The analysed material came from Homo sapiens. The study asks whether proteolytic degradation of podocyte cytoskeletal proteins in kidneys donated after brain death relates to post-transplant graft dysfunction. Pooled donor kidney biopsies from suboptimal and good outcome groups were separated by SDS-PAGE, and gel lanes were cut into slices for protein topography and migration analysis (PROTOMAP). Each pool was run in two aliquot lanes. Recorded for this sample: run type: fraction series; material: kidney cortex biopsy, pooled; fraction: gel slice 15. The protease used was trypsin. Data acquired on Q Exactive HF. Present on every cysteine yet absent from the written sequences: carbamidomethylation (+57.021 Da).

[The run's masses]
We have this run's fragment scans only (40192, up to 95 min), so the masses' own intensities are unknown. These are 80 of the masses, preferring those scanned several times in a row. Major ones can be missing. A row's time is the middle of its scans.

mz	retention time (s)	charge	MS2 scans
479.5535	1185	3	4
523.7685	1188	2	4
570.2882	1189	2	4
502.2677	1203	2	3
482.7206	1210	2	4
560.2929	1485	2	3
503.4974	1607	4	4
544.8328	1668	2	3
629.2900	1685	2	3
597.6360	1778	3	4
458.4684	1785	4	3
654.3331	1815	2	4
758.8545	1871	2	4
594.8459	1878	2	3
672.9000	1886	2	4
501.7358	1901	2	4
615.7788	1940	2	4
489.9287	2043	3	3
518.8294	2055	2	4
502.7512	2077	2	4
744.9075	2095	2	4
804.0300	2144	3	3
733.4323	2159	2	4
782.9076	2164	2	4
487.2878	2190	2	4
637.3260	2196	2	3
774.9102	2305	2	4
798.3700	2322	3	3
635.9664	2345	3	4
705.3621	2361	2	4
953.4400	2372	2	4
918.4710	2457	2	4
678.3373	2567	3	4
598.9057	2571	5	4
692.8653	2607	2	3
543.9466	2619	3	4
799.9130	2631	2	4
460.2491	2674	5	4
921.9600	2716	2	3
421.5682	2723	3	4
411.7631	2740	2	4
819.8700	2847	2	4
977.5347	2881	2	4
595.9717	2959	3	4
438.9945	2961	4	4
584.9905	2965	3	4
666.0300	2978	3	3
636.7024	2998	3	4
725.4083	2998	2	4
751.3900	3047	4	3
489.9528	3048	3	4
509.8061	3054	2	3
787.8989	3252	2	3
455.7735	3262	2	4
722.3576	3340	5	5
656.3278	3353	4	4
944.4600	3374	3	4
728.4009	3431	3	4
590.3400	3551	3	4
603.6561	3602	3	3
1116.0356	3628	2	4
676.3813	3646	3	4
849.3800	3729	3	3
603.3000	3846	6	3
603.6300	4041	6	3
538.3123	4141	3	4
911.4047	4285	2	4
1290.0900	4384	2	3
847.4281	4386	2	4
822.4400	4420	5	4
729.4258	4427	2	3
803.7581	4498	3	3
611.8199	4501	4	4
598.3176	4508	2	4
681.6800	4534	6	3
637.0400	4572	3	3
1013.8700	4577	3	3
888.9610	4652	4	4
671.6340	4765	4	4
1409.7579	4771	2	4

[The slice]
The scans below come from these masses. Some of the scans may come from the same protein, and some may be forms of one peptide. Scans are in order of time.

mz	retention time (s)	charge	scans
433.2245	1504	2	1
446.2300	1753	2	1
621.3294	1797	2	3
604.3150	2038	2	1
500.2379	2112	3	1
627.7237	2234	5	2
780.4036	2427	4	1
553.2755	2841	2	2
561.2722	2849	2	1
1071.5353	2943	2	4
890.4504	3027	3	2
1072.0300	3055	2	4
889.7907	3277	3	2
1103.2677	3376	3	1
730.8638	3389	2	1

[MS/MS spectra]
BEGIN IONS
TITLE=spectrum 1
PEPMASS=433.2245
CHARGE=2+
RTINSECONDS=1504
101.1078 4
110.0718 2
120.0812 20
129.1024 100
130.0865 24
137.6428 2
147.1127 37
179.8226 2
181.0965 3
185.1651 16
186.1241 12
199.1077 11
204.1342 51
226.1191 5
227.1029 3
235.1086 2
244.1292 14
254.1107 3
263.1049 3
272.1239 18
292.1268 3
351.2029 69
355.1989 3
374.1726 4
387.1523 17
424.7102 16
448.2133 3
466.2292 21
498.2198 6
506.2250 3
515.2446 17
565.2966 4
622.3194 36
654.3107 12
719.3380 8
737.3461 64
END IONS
Fragment annotation: y1 = 147.1127, y2 = 204.1342, y3 = 351.2029, y4 = 466.2292, y5 = 565.2966, y6 = 622.3194, y7 = 737.3461, b2 = 244.1292, b5 = 515.2446, b7 = 719.3380, y1-H2O = 129.1024, y1-NH3 = 130.0865, y2-H2O = 186.1241, b2-H2O = 226.1191, b2-NH3 = 227.1029, b5-NH3 = 498.2198, a1 = 101.1078, p-NH3²⁺ = 424.7102, internal DF-CO = 235.1086, internal DF = 263.1049, internal DGV = 272.1239, internal DGVD = 387.1523, imm. F = 120.0812
Best candidate: KDGVDFGK
Probability: 99%
Lower-ranked matches: none
Protein: Fructose-bisphosphate aldolase B (ALDOB, P05062)

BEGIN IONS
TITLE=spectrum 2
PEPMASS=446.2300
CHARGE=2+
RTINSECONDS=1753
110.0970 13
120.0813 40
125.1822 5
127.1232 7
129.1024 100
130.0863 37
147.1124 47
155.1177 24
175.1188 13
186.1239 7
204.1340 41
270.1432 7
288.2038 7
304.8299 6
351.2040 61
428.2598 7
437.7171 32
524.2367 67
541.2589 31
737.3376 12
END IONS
Against scan 1, the neutral mass is about 26.01 Da heavier. The peaks in common include scan 1's y1, y2, y3 and y7. Moved by the same mass: scan 1's b2 to 270.1432, b5 to 541.2589.
Fragment annotation: y1 = 147.1124, y2 = 204.1340, y3 = 351.2040, y7 = 737.3376, b1 = 155.1177, b2 = 270.1432, b5 = 541.2589, y1-H2O = 129.1024, y1-NH3 = 130.0863, y2-H2O = 186.1239, b5-NH3 = 524.2367, a1 = 127.1232, p-NH3²⁺ = 437.7171, imm. F = 120.0813
Best candidate: [Delta:H(2)C(2)]-KDGVDFGK
Probability: 90%
Lower-ranked matches: none
Protein: Fructose-bisphosphate aldolase B (ALDOB, P05062)

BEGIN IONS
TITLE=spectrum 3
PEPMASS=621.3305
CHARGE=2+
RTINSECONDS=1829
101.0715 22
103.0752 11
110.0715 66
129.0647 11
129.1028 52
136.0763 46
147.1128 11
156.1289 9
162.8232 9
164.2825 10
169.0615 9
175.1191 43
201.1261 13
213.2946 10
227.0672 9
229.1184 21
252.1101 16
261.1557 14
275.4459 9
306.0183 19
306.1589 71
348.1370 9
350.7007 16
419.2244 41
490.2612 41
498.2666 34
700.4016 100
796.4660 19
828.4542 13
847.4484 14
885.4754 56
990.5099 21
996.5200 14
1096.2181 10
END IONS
Fragment annotation: y1 = 147.1128, y2 = 261.1557, y4 = 419.2244, y5 = 490.2612, y7 = 700.4016, y7²⁺ = 350.7007, y9 = 828.4542, y10 = 885.4754, b2 = 229.1184, y1-H2O = 129.1028, y11-NH3 = 996.5200, y11-H2O²⁺ = 498.2666, a2 = 201.1261, internal GA = 129.0647, imm. Q = 101.0715
Best candidate: LDQGGAPLAGTNK
Probability: 99%
Lower-ranked matches: none
Protein: Fructose-bisphosphate aldolase B (ALDOB, P05062)

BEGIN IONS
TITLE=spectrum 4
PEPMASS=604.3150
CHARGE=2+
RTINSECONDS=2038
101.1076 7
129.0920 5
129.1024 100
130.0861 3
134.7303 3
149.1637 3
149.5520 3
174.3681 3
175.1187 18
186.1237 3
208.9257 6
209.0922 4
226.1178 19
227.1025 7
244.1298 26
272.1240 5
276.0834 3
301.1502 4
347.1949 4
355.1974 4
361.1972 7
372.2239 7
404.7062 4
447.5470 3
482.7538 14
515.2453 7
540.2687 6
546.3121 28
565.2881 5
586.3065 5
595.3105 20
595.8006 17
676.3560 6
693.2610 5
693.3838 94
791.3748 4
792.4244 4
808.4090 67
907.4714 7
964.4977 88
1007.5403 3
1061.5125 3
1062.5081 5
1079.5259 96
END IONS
Compared with scan 1, this peptide measures about 342.18 Da heavier. The peaks in common include that scan's b2 and b5. Shifted by that mass: that scan's y2 to 546.3121 (y4 here), y3 to 693.3838 (y5 here), y4 to 808.4090 (y6 here), y5 to 907.4714 (y7 here), y6 to 964.4977 (y8 here).
Fragment annotation: y1 = 175.1187, y2 = 361.1972, y4 = 546.3121, y5 = 693.3838, y5²⁺ = 347.1949, y6 = 808.4090, y6²⁺ = 404.7062, y7 = 907.4714, y8 = 964.4977, y8²⁺ = 482.7538, y9 = 1079.5259, y9²⁺ = 540.2687, b2 = 244.1298, b3 = 301.1502, b5 = 515.2453, y5-NH3 = 676.3560, y6-NH3 = 791.3748, y9-H2O = 1061.5125, y9-NH3 = 1062.5081, b2-H2O = 226.1178, b2-NH3 = 227.1025, a1 = 101.1076, p-H2O²⁺ = 595.3105, p-NH3²⁺ = 595.8006, internal GK = 186.1237, internal DGV = 272.1240
Best candidate: KDGVDFGKWR
Probability: 99%
Lower-ranked matches: none
Protein: Fructose-bisphosphate aldolase B (ALDOB, P05062)

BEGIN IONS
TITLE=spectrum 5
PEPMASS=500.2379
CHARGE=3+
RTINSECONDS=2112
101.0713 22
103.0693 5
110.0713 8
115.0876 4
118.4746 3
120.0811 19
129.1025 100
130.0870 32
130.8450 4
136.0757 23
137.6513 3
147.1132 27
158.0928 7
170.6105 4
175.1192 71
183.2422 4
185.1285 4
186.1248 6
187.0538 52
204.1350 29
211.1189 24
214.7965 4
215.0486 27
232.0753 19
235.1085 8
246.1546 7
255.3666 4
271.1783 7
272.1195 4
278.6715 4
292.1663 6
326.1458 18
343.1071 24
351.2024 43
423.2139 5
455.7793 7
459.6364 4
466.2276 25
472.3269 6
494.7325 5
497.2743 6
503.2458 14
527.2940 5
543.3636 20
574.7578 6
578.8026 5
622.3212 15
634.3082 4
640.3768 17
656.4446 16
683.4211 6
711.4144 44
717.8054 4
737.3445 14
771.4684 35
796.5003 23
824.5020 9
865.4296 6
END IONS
Compared with scan 1, this peptide measures about 633.26 Da heavier. Shared peaks include that scan's y1, y2, y3, y4, y6 and y7.
Fragment annotation: y1 = 147.1132, y2 = 204.1350, y3 = 351.2024, y4 = 466.2276, y6 = 622.3212, y7 = 737.3445, y8 = 865.4296, y9²⁺ = 497.2743, y10²⁺ = 578.8026, y11²⁺ = 634.3082, y11³⁺ = 423.2139, b2 = 232.0753, b3 = 343.1071, b10²⁺ = 574.7578, y1-H2O = 129.1025, y1-NH3 = 130.0870, y2-H2O = 186.1248, imm. F = 120.0811, imm. Y = 136.0757
Best candidate: CAQ[Ammonia-loss]YKKDGVDFGK
Probability: 75%
Lower-ranked matches: none
Protein: Fructose-bisphosphate aldolase B (ALDOB, P05062), if the peptide is right

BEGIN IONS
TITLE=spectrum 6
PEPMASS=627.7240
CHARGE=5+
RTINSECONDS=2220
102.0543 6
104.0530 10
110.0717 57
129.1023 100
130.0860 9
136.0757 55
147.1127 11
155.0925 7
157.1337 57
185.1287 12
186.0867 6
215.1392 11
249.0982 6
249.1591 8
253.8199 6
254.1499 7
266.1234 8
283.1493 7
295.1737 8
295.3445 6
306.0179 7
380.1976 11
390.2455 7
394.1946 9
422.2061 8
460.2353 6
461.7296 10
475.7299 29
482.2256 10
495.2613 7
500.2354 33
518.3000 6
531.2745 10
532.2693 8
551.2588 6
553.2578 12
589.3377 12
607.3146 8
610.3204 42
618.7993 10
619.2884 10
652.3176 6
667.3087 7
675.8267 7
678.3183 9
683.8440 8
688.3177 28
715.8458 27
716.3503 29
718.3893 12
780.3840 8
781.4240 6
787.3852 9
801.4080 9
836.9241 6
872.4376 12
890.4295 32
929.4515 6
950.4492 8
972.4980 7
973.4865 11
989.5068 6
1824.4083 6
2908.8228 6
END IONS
Fragment annotation: y1 = 147.1127, y5 = 607.3146, y7 = 801.4080, y8 = 872.4376, y9 = 973.4865, y13²⁺ = 715.8458, b2 = 185.1287, b5 = 551.2588, b6 = 688.3177, b7 = 787.3852, b7²⁺ = 394.1946, b8 = 950.4492, b8²⁺ = 475.7299, b9²⁺ = 532.2693, b12²⁺ = 675.8267, y1-H2O = 129.1023, y1-NH3 = 130.0860, y13-CH4SO²⁺ = 683.8440, b14-NH3²⁺ = 780.3840, a2 = 157.1337, internal TL = 215.1392, internal AGH = 266.1234, imm. E = 102.0543, imm. M = 104.0530, imm. H = 110.0717, imm. Y = 136.0757, y13²⁺+i = 716.3503
Best candidate: ALNDHHVYLEGTLLKPNM[Oxidation]VTAGHACTKK
Probability: 99%
Lower-ranked matches: none
Protein: Fructose-bisphosphate aldolase B (ALDOB, P05062)

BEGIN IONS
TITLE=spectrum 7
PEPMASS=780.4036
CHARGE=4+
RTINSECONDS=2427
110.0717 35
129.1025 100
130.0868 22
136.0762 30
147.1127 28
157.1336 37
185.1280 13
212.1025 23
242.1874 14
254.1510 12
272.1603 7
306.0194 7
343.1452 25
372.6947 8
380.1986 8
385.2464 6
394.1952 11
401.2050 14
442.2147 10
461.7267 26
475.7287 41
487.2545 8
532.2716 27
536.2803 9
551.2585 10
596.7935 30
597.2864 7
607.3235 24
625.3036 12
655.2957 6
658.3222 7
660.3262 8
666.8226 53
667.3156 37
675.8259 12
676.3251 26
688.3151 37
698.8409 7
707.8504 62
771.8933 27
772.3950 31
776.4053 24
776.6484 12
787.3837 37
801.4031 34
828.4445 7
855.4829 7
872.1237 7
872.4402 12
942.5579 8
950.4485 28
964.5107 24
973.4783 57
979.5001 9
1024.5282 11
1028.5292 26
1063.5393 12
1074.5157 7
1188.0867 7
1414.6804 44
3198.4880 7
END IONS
Relative to scan 6, the neutral mass is about 16.00 Da lighter. The peaks in common include that scan's b8²⁺, b9²⁺, b12²⁺, y1, y5, y7, y8 and y9. Moved by the same mass, divided by the ion's charge: scan 6's y13²⁺ to 707.8504.
Fragment annotation: y1 = 147.1127, y4 = 536.2803, y5 = 607.3235, y6²⁺ = 372.6947, y7 = 801.4031, y7²⁺ = 401.2050, y8 = 872.4402, y9 = 973.4783, y9²⁺ = 487.2545, y13 = 1414.6804, y13²⁺ = 707.8504, y14²⁺ = 771.8933, y15²⁺ = 828.4445, y19²⁺ = 1028.5292, b2 = 185.1280, b5 = 551.2585, b6 = 688.3151, b7 = 787.3837, b7²⁺ = 394.1952, b8 = 950.4485, b8²⁺ = 475.7287, b9 = 1063.5393, b9²⁺ = 532.2716, b10²⁺ = 596.7935, b11²⁺ = 625.3036, b12²⁺ = 675.8259, y1-H2O = 129.1025, y1-NH3 = 130.0868, y13-H2O²⁺ = 698.8409, b12-H2O²⁺ = 666.8226, b12-NH3²⁺ = 667.3156, a2 = 157.1336, internal PN = 212.1025, internal LK = 242.1874, internal GTL-H2O = 254.1510, internal GTL = 272.1603, internal PNM = 343.1452, internal GTLL = 385.2464, internal PNMV = 442.2147, imm. H = 110.0717, imm. Y = 136.0762, y14²⁺+i = 772.3950
Best candidate: ALNDHHVYLEGTLLKPNMVTAGHACTKK
Probability: 99%
Lower-ranked matches: none
Protein: Fructose-bisphosphate aldolase B (ALDOB, P05062)

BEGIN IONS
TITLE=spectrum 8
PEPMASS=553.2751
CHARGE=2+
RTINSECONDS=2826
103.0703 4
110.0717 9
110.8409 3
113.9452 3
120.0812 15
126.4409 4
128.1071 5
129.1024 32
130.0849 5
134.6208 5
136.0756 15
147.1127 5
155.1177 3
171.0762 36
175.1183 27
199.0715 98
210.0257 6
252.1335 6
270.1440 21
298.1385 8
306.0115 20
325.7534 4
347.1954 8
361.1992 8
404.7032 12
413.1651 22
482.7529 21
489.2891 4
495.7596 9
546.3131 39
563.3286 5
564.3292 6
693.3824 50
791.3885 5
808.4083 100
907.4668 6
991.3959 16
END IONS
Compared with scan 4, the neutral mass is about 102.08 Da lighter. The peaks in common include scan 4's y2, y4, y5, y5²⁺, y6, y6²⁺, y7 and y8²⁺. Shifted by that mass: that scan's b3 to 199.0715 (b2 here), b5 to 413.1651 (b4 here).
Fragment annotation: y1 = 175.1183, y2 = 361.1992, y3 = 489.2891, y4 = 546.3131, y5 = 693.3824, y5²⁺ = 347.1954, y6 = 808.4083, y6²⁺ = 404.7032, y7 = 907.4668, y8²⁺ = 482.7529, b2 = 199.0715, b3 = 298.1385, b4 = 413.1651, y6-NH3 = 791.3885, a2 = 171.0762, a3 = 270.1440, imm. F = 120.0812
Best candidate: [Delta:H(2)C(2)]-DGVDFGKWR
Probability: 85%
Lower-ranked matches: none
Protein: Fructose-bisphosphate aldolase B (ALDOB, P05062)

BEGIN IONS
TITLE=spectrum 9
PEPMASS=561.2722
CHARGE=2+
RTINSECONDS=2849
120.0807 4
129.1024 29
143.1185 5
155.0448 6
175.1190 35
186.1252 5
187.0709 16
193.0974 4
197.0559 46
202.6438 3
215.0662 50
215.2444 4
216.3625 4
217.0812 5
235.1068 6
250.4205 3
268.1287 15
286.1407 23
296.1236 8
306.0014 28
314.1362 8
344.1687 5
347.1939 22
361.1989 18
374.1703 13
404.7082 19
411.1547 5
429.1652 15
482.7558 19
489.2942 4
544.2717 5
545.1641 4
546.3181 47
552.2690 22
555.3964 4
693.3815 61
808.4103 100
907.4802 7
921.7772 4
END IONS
Compared with scan 8, this peptide measures about 15.99 Da heavier. The peaks in common include that scan's y3, y4, y5, y5²⁺, y6, y6²⁺, y7 and y8²⁺. Shifted by that mass: scan 8's b2 to 215.0662, b3 to 314.1362, b4 to 429.1652.
Fragment annotation: y1 = 175.1190, y2 = 361.1989, y3 = 489.2942, y4 = 546.3181, y5 = 693.3815, y5²⁺ = 347.1939, y6 = 808.4103, y6²⁺ = 404.7082, y7 = 907.4802, y8²⁺ = 482.7558, b2 = 215.0662, b3 = 314.1362, b4 = 429.1652, y2-NH3 = 344.1687, b2-H2O = 197.0559, b3-H2O = 296.1236, b4-H2O = 411.1547, a2 = 187.0709, a3 = 286.1407, p-H2O²⁺ = 552.2690, internal GK = 186.1252, imm. F = 120.0807
Best candidate: [Acetyl]-DGVDFGKWR
Probability: 85%
Lower-ranked matches: none
Protein: Fructose-bisphosphate aldolase B (ALDOB, P05062)

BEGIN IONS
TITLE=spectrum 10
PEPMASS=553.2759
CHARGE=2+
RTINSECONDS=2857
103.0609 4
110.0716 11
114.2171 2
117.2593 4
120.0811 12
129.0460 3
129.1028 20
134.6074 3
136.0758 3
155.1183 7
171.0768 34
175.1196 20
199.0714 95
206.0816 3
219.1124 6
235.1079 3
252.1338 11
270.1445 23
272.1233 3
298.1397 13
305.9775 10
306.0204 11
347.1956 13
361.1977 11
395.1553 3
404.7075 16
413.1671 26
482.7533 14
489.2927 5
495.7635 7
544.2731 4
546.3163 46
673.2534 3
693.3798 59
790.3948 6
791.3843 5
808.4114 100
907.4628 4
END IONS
Same precursor as scan 8. Recurring here: scan 8's y2, y3, y4, y5, y5²⁺, y6, y6²⁺ and y8²⁺.
Fragment annotation: y1 = 175.1196, y2 = 361.1977, y3 = 489.2927, y4 = 546.3163, y5 = 693.3798, y5²⁺ = 347.1956, y6 = 808.4114, y6²⁺ = 404.7075, y8²⁺ = 482.7533, b2 = 199.0714, b3 = 298.1397, b4 = 413.1671, y6-H2O = 790.3948, y6-NH3 = 791.3843, b4-H2O = 395.1553, a2 = 171.0768, a3 = 270.1445, p-H2O²⁺ = 544.2731, internal GVD = 272.1233, imm. F = 120.0811
Best candidate: [Delta:H(2)C(2)]-DGVDFGKWR
Probability: 85%
Lower-ranked matches: none
Protein: Fructose-bisphosphate aldolase B (ALDOB, P05062)

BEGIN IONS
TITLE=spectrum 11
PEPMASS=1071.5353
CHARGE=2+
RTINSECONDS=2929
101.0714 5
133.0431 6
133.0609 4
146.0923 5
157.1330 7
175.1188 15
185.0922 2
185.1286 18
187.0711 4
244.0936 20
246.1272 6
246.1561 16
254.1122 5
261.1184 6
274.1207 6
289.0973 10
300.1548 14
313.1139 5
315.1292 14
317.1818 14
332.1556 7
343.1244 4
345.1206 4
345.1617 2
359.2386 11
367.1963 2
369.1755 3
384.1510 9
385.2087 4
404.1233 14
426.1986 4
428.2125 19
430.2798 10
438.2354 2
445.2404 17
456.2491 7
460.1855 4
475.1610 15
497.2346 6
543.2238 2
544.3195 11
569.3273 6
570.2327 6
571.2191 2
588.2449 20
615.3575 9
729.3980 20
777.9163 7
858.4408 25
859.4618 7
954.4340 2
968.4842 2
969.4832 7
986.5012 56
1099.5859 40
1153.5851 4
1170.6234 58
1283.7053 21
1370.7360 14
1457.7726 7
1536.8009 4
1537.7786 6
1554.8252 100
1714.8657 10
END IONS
Fragment annotation: y1 = 175.1188, y2 = 246.1561, y3 = 359.2386, y4 = 430.2798, y5 = 544.3195, y6 = 615.3575, y7 = 729.3980, y8 = 858.4408, y9 = 986.5012, y10 = 1099.5859, y11 = 1170.6234, y12 = 1283.7053, y13 = 1370.7360, y14 = 1457.7726, y15 = 1554.8252, y15²⁺ = 777.9163, y16 = 1714.8657, b2 = 185.1286, b3 = 300.1548, b4 = 428.2125, b5 = 588.2449, y9-H2O = 968.4842, y9-NH3 = 969.4832, y15-H2O = 1536.8009, b5-H2O = 570.2327, b5-NH3 = 571.2191, b9-H2O = 954.4340, a2 = 157.1330, internal PS = 185.0922, internal AD = 187.0711, internal DQ = 244.0936, internal QC = 289.0973, internal ADQ = 315.1292, internal CPS = 345.1206, internal PSSL = 385.2087, internal DQC = 404.1233, internal PSSLA = 456.2491, internal ADQC = 475.1610, internal PSSLAI = 569.3273, imm. Q = 101.0714, imm. C(cam) = 133.0431
Best candidate: IADQCPSSLAIQENANALAR
Probability: 99%
Lower-ranked matches: none
Protein: Fructose-bisphosphate aldolase B (ALDOB, P05062)

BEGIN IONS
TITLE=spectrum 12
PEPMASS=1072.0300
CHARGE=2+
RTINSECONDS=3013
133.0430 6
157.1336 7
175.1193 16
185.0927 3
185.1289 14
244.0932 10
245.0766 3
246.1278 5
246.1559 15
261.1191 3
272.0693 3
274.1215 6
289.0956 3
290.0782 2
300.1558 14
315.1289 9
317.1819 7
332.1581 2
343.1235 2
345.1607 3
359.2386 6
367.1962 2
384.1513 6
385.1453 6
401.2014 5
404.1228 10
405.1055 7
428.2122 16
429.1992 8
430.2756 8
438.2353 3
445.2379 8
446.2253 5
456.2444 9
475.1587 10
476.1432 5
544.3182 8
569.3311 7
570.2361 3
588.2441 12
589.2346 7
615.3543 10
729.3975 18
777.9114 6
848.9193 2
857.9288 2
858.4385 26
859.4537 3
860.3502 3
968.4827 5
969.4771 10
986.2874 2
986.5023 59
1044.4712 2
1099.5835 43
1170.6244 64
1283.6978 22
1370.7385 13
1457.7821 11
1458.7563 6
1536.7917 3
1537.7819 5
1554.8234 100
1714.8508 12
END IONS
Fragment annotation: y1 = 175.1193, y2 = 246.1559, y3 = 359.2386, y4 = 430.2756, y5 = 544.3182, y6 = 615.3543, y7 = 729.3975, y8 = 858.4385, y9 = 986.5023, y10 = 1099.5835, y11 = 1170.6244, y12 = 1283.6978, y13 = 1370.7385, y14 = 1457.7821, y15 = 1554.8234, y15²⁺ = 777.9114, y16 = 1714.8508, y16²⁺ = 857.9288, b2 = 185.1289, b3 = 300.1558, b4 = 428.2122, b5 = 588.2441, y9-H2O = 968.4827, y9-NH3 = 969.4771, y15-H2O = 1536.7917, y15-NH3 = 1537.7819, y16-H2O²⁺ = 848.9193, b5-H2O = 570.2361, a2 = 157.1336, internal PS = 185.0927, internal DQ = 244.0932, internal QC = 289.0956, internal ADQ = 315.1289, internal DQC = 404.1228, internal PSSLA = 456.2444, internal ADQC = 475.1587, internal PSSLAI = 569.3311, imm. C(cam) = 133.0430
Best candidate: IADQCPSSLAIQENANALAR as its M+1 isotope
Probability: 80%
Lower-ranked matches: IADQ[Deamidated]CPSSLAIQENANALAR (10%)
A deamidated peptide is hard to tell from a heavier isotope of the unmodified one.
Protein: Fructose-bisphosphate aldolase B (ALDOB, P05062)

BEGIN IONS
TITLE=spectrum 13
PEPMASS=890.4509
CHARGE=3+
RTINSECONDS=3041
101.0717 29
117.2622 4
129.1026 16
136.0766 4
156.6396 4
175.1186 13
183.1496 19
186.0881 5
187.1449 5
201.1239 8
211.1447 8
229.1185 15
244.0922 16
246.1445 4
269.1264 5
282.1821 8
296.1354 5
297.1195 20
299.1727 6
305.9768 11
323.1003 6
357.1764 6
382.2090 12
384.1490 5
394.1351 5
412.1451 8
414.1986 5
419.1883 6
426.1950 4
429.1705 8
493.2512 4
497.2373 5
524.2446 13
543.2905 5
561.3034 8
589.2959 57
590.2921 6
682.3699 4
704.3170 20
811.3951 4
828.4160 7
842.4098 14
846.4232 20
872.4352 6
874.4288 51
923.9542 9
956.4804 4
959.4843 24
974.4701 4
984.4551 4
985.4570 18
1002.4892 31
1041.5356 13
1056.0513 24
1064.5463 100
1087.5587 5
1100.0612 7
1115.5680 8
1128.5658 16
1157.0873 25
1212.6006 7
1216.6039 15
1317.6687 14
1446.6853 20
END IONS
Fragment annotation: y1 = 175.1186, y3 = 419.1883, y5 = 589.2959, y6 = 704.3170, y8 = 874.4288, y9 = 1002.4892, y10 = 1115.5680, y11 = 1216.6039, y12 = 1317.6687, y13 = 1446.6853, y17²⁺ = 923.9542, y18²⁺ = 959.4843, y20²⁺ = 1064.5463, y21²⁺ = 1100.0612, y22²⁺ = 1128.5658, y23²⁺ = 1157.0873, b2 = 229.1185, b3 = 357.1764, b4 = 414.1986, y9-H2O = 984.4551, y9-NH3 = 985.4570, y20-NH3²⁺ = 1056.0513, y24-NH3²⁺ = 1212.6006, b6-H2O = 524.2446, a2 = 201.1239, internal PL-CO = 183.1496, internal QG = 186.0881, internal PL = 211.1447, internal DQ = 244.0922, internal APL = 282.1821, internal IQG = 299.1727, imm. Q = 101.0717
Best candidate: LDQGGAPLAGTNKETTIQGLDGLS[Formyl]ER
Probability: 85%
Lower-ranked matches: none
Protein: Fructose-bisphosphate aldolase B (ALDOB, P05062)

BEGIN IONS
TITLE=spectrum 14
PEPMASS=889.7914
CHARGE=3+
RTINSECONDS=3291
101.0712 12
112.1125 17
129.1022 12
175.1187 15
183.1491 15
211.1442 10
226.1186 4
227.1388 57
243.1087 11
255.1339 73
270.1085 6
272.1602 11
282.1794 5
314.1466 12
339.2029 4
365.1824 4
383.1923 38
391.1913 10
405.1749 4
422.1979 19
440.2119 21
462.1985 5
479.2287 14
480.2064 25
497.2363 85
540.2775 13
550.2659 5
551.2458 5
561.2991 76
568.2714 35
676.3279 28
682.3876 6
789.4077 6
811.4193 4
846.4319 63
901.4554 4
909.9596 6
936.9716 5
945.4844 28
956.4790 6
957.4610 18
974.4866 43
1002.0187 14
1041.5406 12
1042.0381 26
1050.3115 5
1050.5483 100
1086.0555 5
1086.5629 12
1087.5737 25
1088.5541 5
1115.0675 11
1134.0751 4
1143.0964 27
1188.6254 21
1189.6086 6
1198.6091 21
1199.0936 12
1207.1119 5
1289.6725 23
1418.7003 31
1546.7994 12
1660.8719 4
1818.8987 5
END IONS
Fragment annotation: y1 = 175.1187, y3 = 391.1913, y5 = 561.2991, y6 = 676.3279, y7 = 789.4077, y8 = 846.4319, y9 = 974.4866, y10 = 1087.5737, y11 = 1188.6254, y12 = 1289.6725, y13 = 1418.7003, y14 = 1546.7994, y15 = 1660.8719, y17 = 1818.8987, y17²⁺ = 909.9596, y18²⁺ = 945.4844, y19²⁺ = 1002.0187, y20²⁺ = 1050.5483, y21²⁺ = 1086.0555, y23²⁺ = 1143.0964, y24²⁺ = 1207.1119, b2 = 255.1339, b3 = 383.1923, b4 = 440.2119, b5 = 497.2363, b6 = 568.2714, y9-H2O = 956.4790, y9-NH3 = 957.4610, y17-NH3²⁺ = 901.4554, y18-NH3²⁺ = 936.9716, y20-H2O²⁺ = 1041.5406, y20-NH3²⁺ = 1042.0381, y23-H2O²⁺ = 1134.0751, y24-NH3²⁺ = 1198.6091, b3-H2O = 365.1824, b4-H2O = 422.1979, b5-H2O = 479.2287, b5-NH3 = 480.2064, b6-H2O = 550.2659, b6-NH3 = 551.2458, a1 = 112.1125, a2 = 227.1388, a6 = 540.2775, internal PL-CO = 183.1491, internal PL = 211.1442, internal GAP = 226.1186, internal QGG = 243.1087, internal APL = 282.1794, internal QGGA = 314.1466, internal GAPL = 339.2029, imm. Q = 101.0712, y21²⁺+i = 1086.5629
Best candidate: [Delta:H(2)C(2)]-LDQGGAPLAGTNKETTIQGLDGLSER
Probability: 85%
Lower-ranked matches: none
Protein: Fructose-bisphosphate aldolase B (ALDOB, P05062)

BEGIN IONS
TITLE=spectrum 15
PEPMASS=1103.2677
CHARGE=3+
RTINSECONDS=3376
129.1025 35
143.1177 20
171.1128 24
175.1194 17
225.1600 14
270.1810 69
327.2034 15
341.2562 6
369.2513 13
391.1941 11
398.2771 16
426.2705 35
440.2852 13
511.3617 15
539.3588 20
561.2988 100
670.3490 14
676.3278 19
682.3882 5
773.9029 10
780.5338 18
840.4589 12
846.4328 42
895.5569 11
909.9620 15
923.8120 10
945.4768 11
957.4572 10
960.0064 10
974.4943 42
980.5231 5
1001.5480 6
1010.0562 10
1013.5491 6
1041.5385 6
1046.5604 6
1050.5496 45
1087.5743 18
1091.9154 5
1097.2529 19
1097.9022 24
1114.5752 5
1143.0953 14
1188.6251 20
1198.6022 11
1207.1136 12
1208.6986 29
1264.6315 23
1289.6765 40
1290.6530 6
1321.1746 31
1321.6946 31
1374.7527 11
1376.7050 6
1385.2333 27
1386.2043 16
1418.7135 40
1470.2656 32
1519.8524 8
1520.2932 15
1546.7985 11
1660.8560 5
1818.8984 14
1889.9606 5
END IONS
Compared with scan 14, this peptide measures about 640.43 Da heavier. Shared peaks include that scan's y14, y15, y17, y17²⁺, y18²⁺, y20²⁺, y23²⁺ and y24²⁺. Moved by the same mass: scan 14's b2 to 895.5569 (b9 here), b6 to 1208.6986 (b13 here).
Fragment annotation: y1 = 175.1194, y3 = 391.1941, y5 = 561.2988, y6 = 676.3278, y8 = 846.4328, y9 = 974.4943, y10 = 1087.5743, y11 = 1188.6251, y12 = 1289.6765, y13 = 1418.7135, y14 = 1546.7985, y14²⁺ = 773.9029, y15 = 1660.8560, y17 = 1818.8984, y17²⁺ = 909.9620, y18 = 1889.9606, y18²⁺ = 945.4768, y20²⁺ = 1050.5496, y22²⁺ = 1114.5752, y23²⁺ = 1143.0953, y24²⁺ = 1207.1136, y25²⁺ = 1264.6315, y26²⁺ = 1321.1746, y27²⁺ = 1385.2333, y29²⁺ = 1470.2656, y31³⁺ = 1046.5604, b2 = 171.1128, b3 = 270.1810, b4 = 369.2513, b5 = 426.2705, b6 = 539.3588, b8 = 780.5338, b9 = 895.5569, b13 = 1208.6986, b21²⁺ = 1010.0562, y9-NH3 = 957.4572, y20-H2O²⁺ = 1041.5385, y24-NH3²⁺ = 1198.6022, y27-NH3²⁺ = 1376.7050, b21-NH3²⁺ = 1001.5480, a2 = 143.1177, a4 = 341.2562, a5 = 398.2771, a6 = 511.3617, p-H2O³⁺ = 1097.2529
Best candidate: GIVVGIKLDQGGAPLAGTNKETTIQGLDGLSER
Probability: 99%
Lower-ranked matches: none
Protein: Fructose-bisphosphate aldolase B (ALDOB, P05062)

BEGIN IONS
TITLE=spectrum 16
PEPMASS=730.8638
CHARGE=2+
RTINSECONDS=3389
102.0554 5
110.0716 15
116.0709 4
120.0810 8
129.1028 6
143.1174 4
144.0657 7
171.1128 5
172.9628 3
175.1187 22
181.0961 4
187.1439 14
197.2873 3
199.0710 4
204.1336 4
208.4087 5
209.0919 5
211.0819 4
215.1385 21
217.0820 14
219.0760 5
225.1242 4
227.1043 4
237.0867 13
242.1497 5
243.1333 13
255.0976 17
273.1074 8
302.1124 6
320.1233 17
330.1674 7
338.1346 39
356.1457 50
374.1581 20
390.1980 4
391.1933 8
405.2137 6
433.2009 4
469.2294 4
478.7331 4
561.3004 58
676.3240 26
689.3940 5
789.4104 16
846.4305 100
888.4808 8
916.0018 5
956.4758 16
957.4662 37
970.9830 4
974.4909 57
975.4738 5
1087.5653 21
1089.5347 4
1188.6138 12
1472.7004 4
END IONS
Against scan 15, the neutral mass is about 1847.07 Da lighter. Shared peaks include that scan's y1, y3, y5, y6, y8, y9, y10 and y11.
Fragment annotation: y1 = 175.1187, y3 = 391.1933, y5 = 561.3004, y6 = 676.3240, y7 = 789.4104, y8 = 846.4305, y9 = 974.4909, y10 = 1087.5653, y11 = 1188.6138, b2 = 273.1074, b3 = 374.1581, y9-H2O = 956.4758, b2-H2O = 255.0976, b3-H2O = 356.1457, b4-H2O = 469.2294, a1 = 144.0657, internal GL-CO = 143.1174, internal GL = 171.1128, internal TI-CO = 187.1439, internal SE-H2O = 199.0710, internal TI = 215.1385, internal SE = 217.0820, internal IQ = 242.1497, internal LSE = 330.1674, imm. E = 102.0554
Best candidate: [Acetyl]-ETTIQGLDGLSER
Probability: 80%
Lower-ranked matches: none
Protein: Fructose-bisphosphate aldolase B (ALDOB, P05062), if the peptide is right

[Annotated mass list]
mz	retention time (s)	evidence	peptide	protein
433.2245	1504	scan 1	KDGVDFGK	ALDOB
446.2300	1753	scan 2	[Delta:H(2)C(2)]-KDGVDFGK	ALDOB
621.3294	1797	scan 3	LDQGGAPLAGTNK	ALDOB
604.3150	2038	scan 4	KDGVDFGKWR	ALDOB
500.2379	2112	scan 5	CAQ[Ammonia-loss]YKKDGVDFGK (uncertain)	ALDOB, if the peptide is right
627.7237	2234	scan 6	ALNDHHVYLEGTLLKPNM[Oxidation]VTAGHACTKK	ALDOB
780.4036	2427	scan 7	ALNDHHVYLEGTLLKPNMVTAGHACTKK	ALDOB
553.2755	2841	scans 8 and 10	[Delta:H(2)C(2)]-DGVDFGKWR	ALDOB
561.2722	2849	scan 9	[Acetyl]-DGVDFGKWR	ALDOB
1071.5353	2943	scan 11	IADQCPSSLAIQENANALAR	ALDOB
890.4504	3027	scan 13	LDQGGAPLAGTNKETTIQGLDGLS[Formyl]ER	ALDOB
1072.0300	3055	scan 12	IADQCPSSLAIQENANALAR as its M+1 isotope (uncertain)	ALDOB
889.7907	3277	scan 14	[Delta:H(2)C(2)]-LDQGGAPLAGTNKETTIQGLDGLSER	ALDOB
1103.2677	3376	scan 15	GIVVGIKLDQGGAPLAGTNKETTIQGLDGLSER	ALDOB
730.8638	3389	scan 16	[Acetyl]-ETTIQGLDGLSER (uncertain)	ALDOB, if the peptide is right

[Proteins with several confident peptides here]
- Scans 1, 2, 3, 4, 6, 7, 8, 9, 10, 11, 12, 13, 14 and 15: 8 peptides of Fructose-bisphosphate aldolase B (ALDOB, P05062). These scans cover residues 102-134, 140-149, 154-173 and 216-243 of its 364 residues. Scans 5 and 16 may belong here too.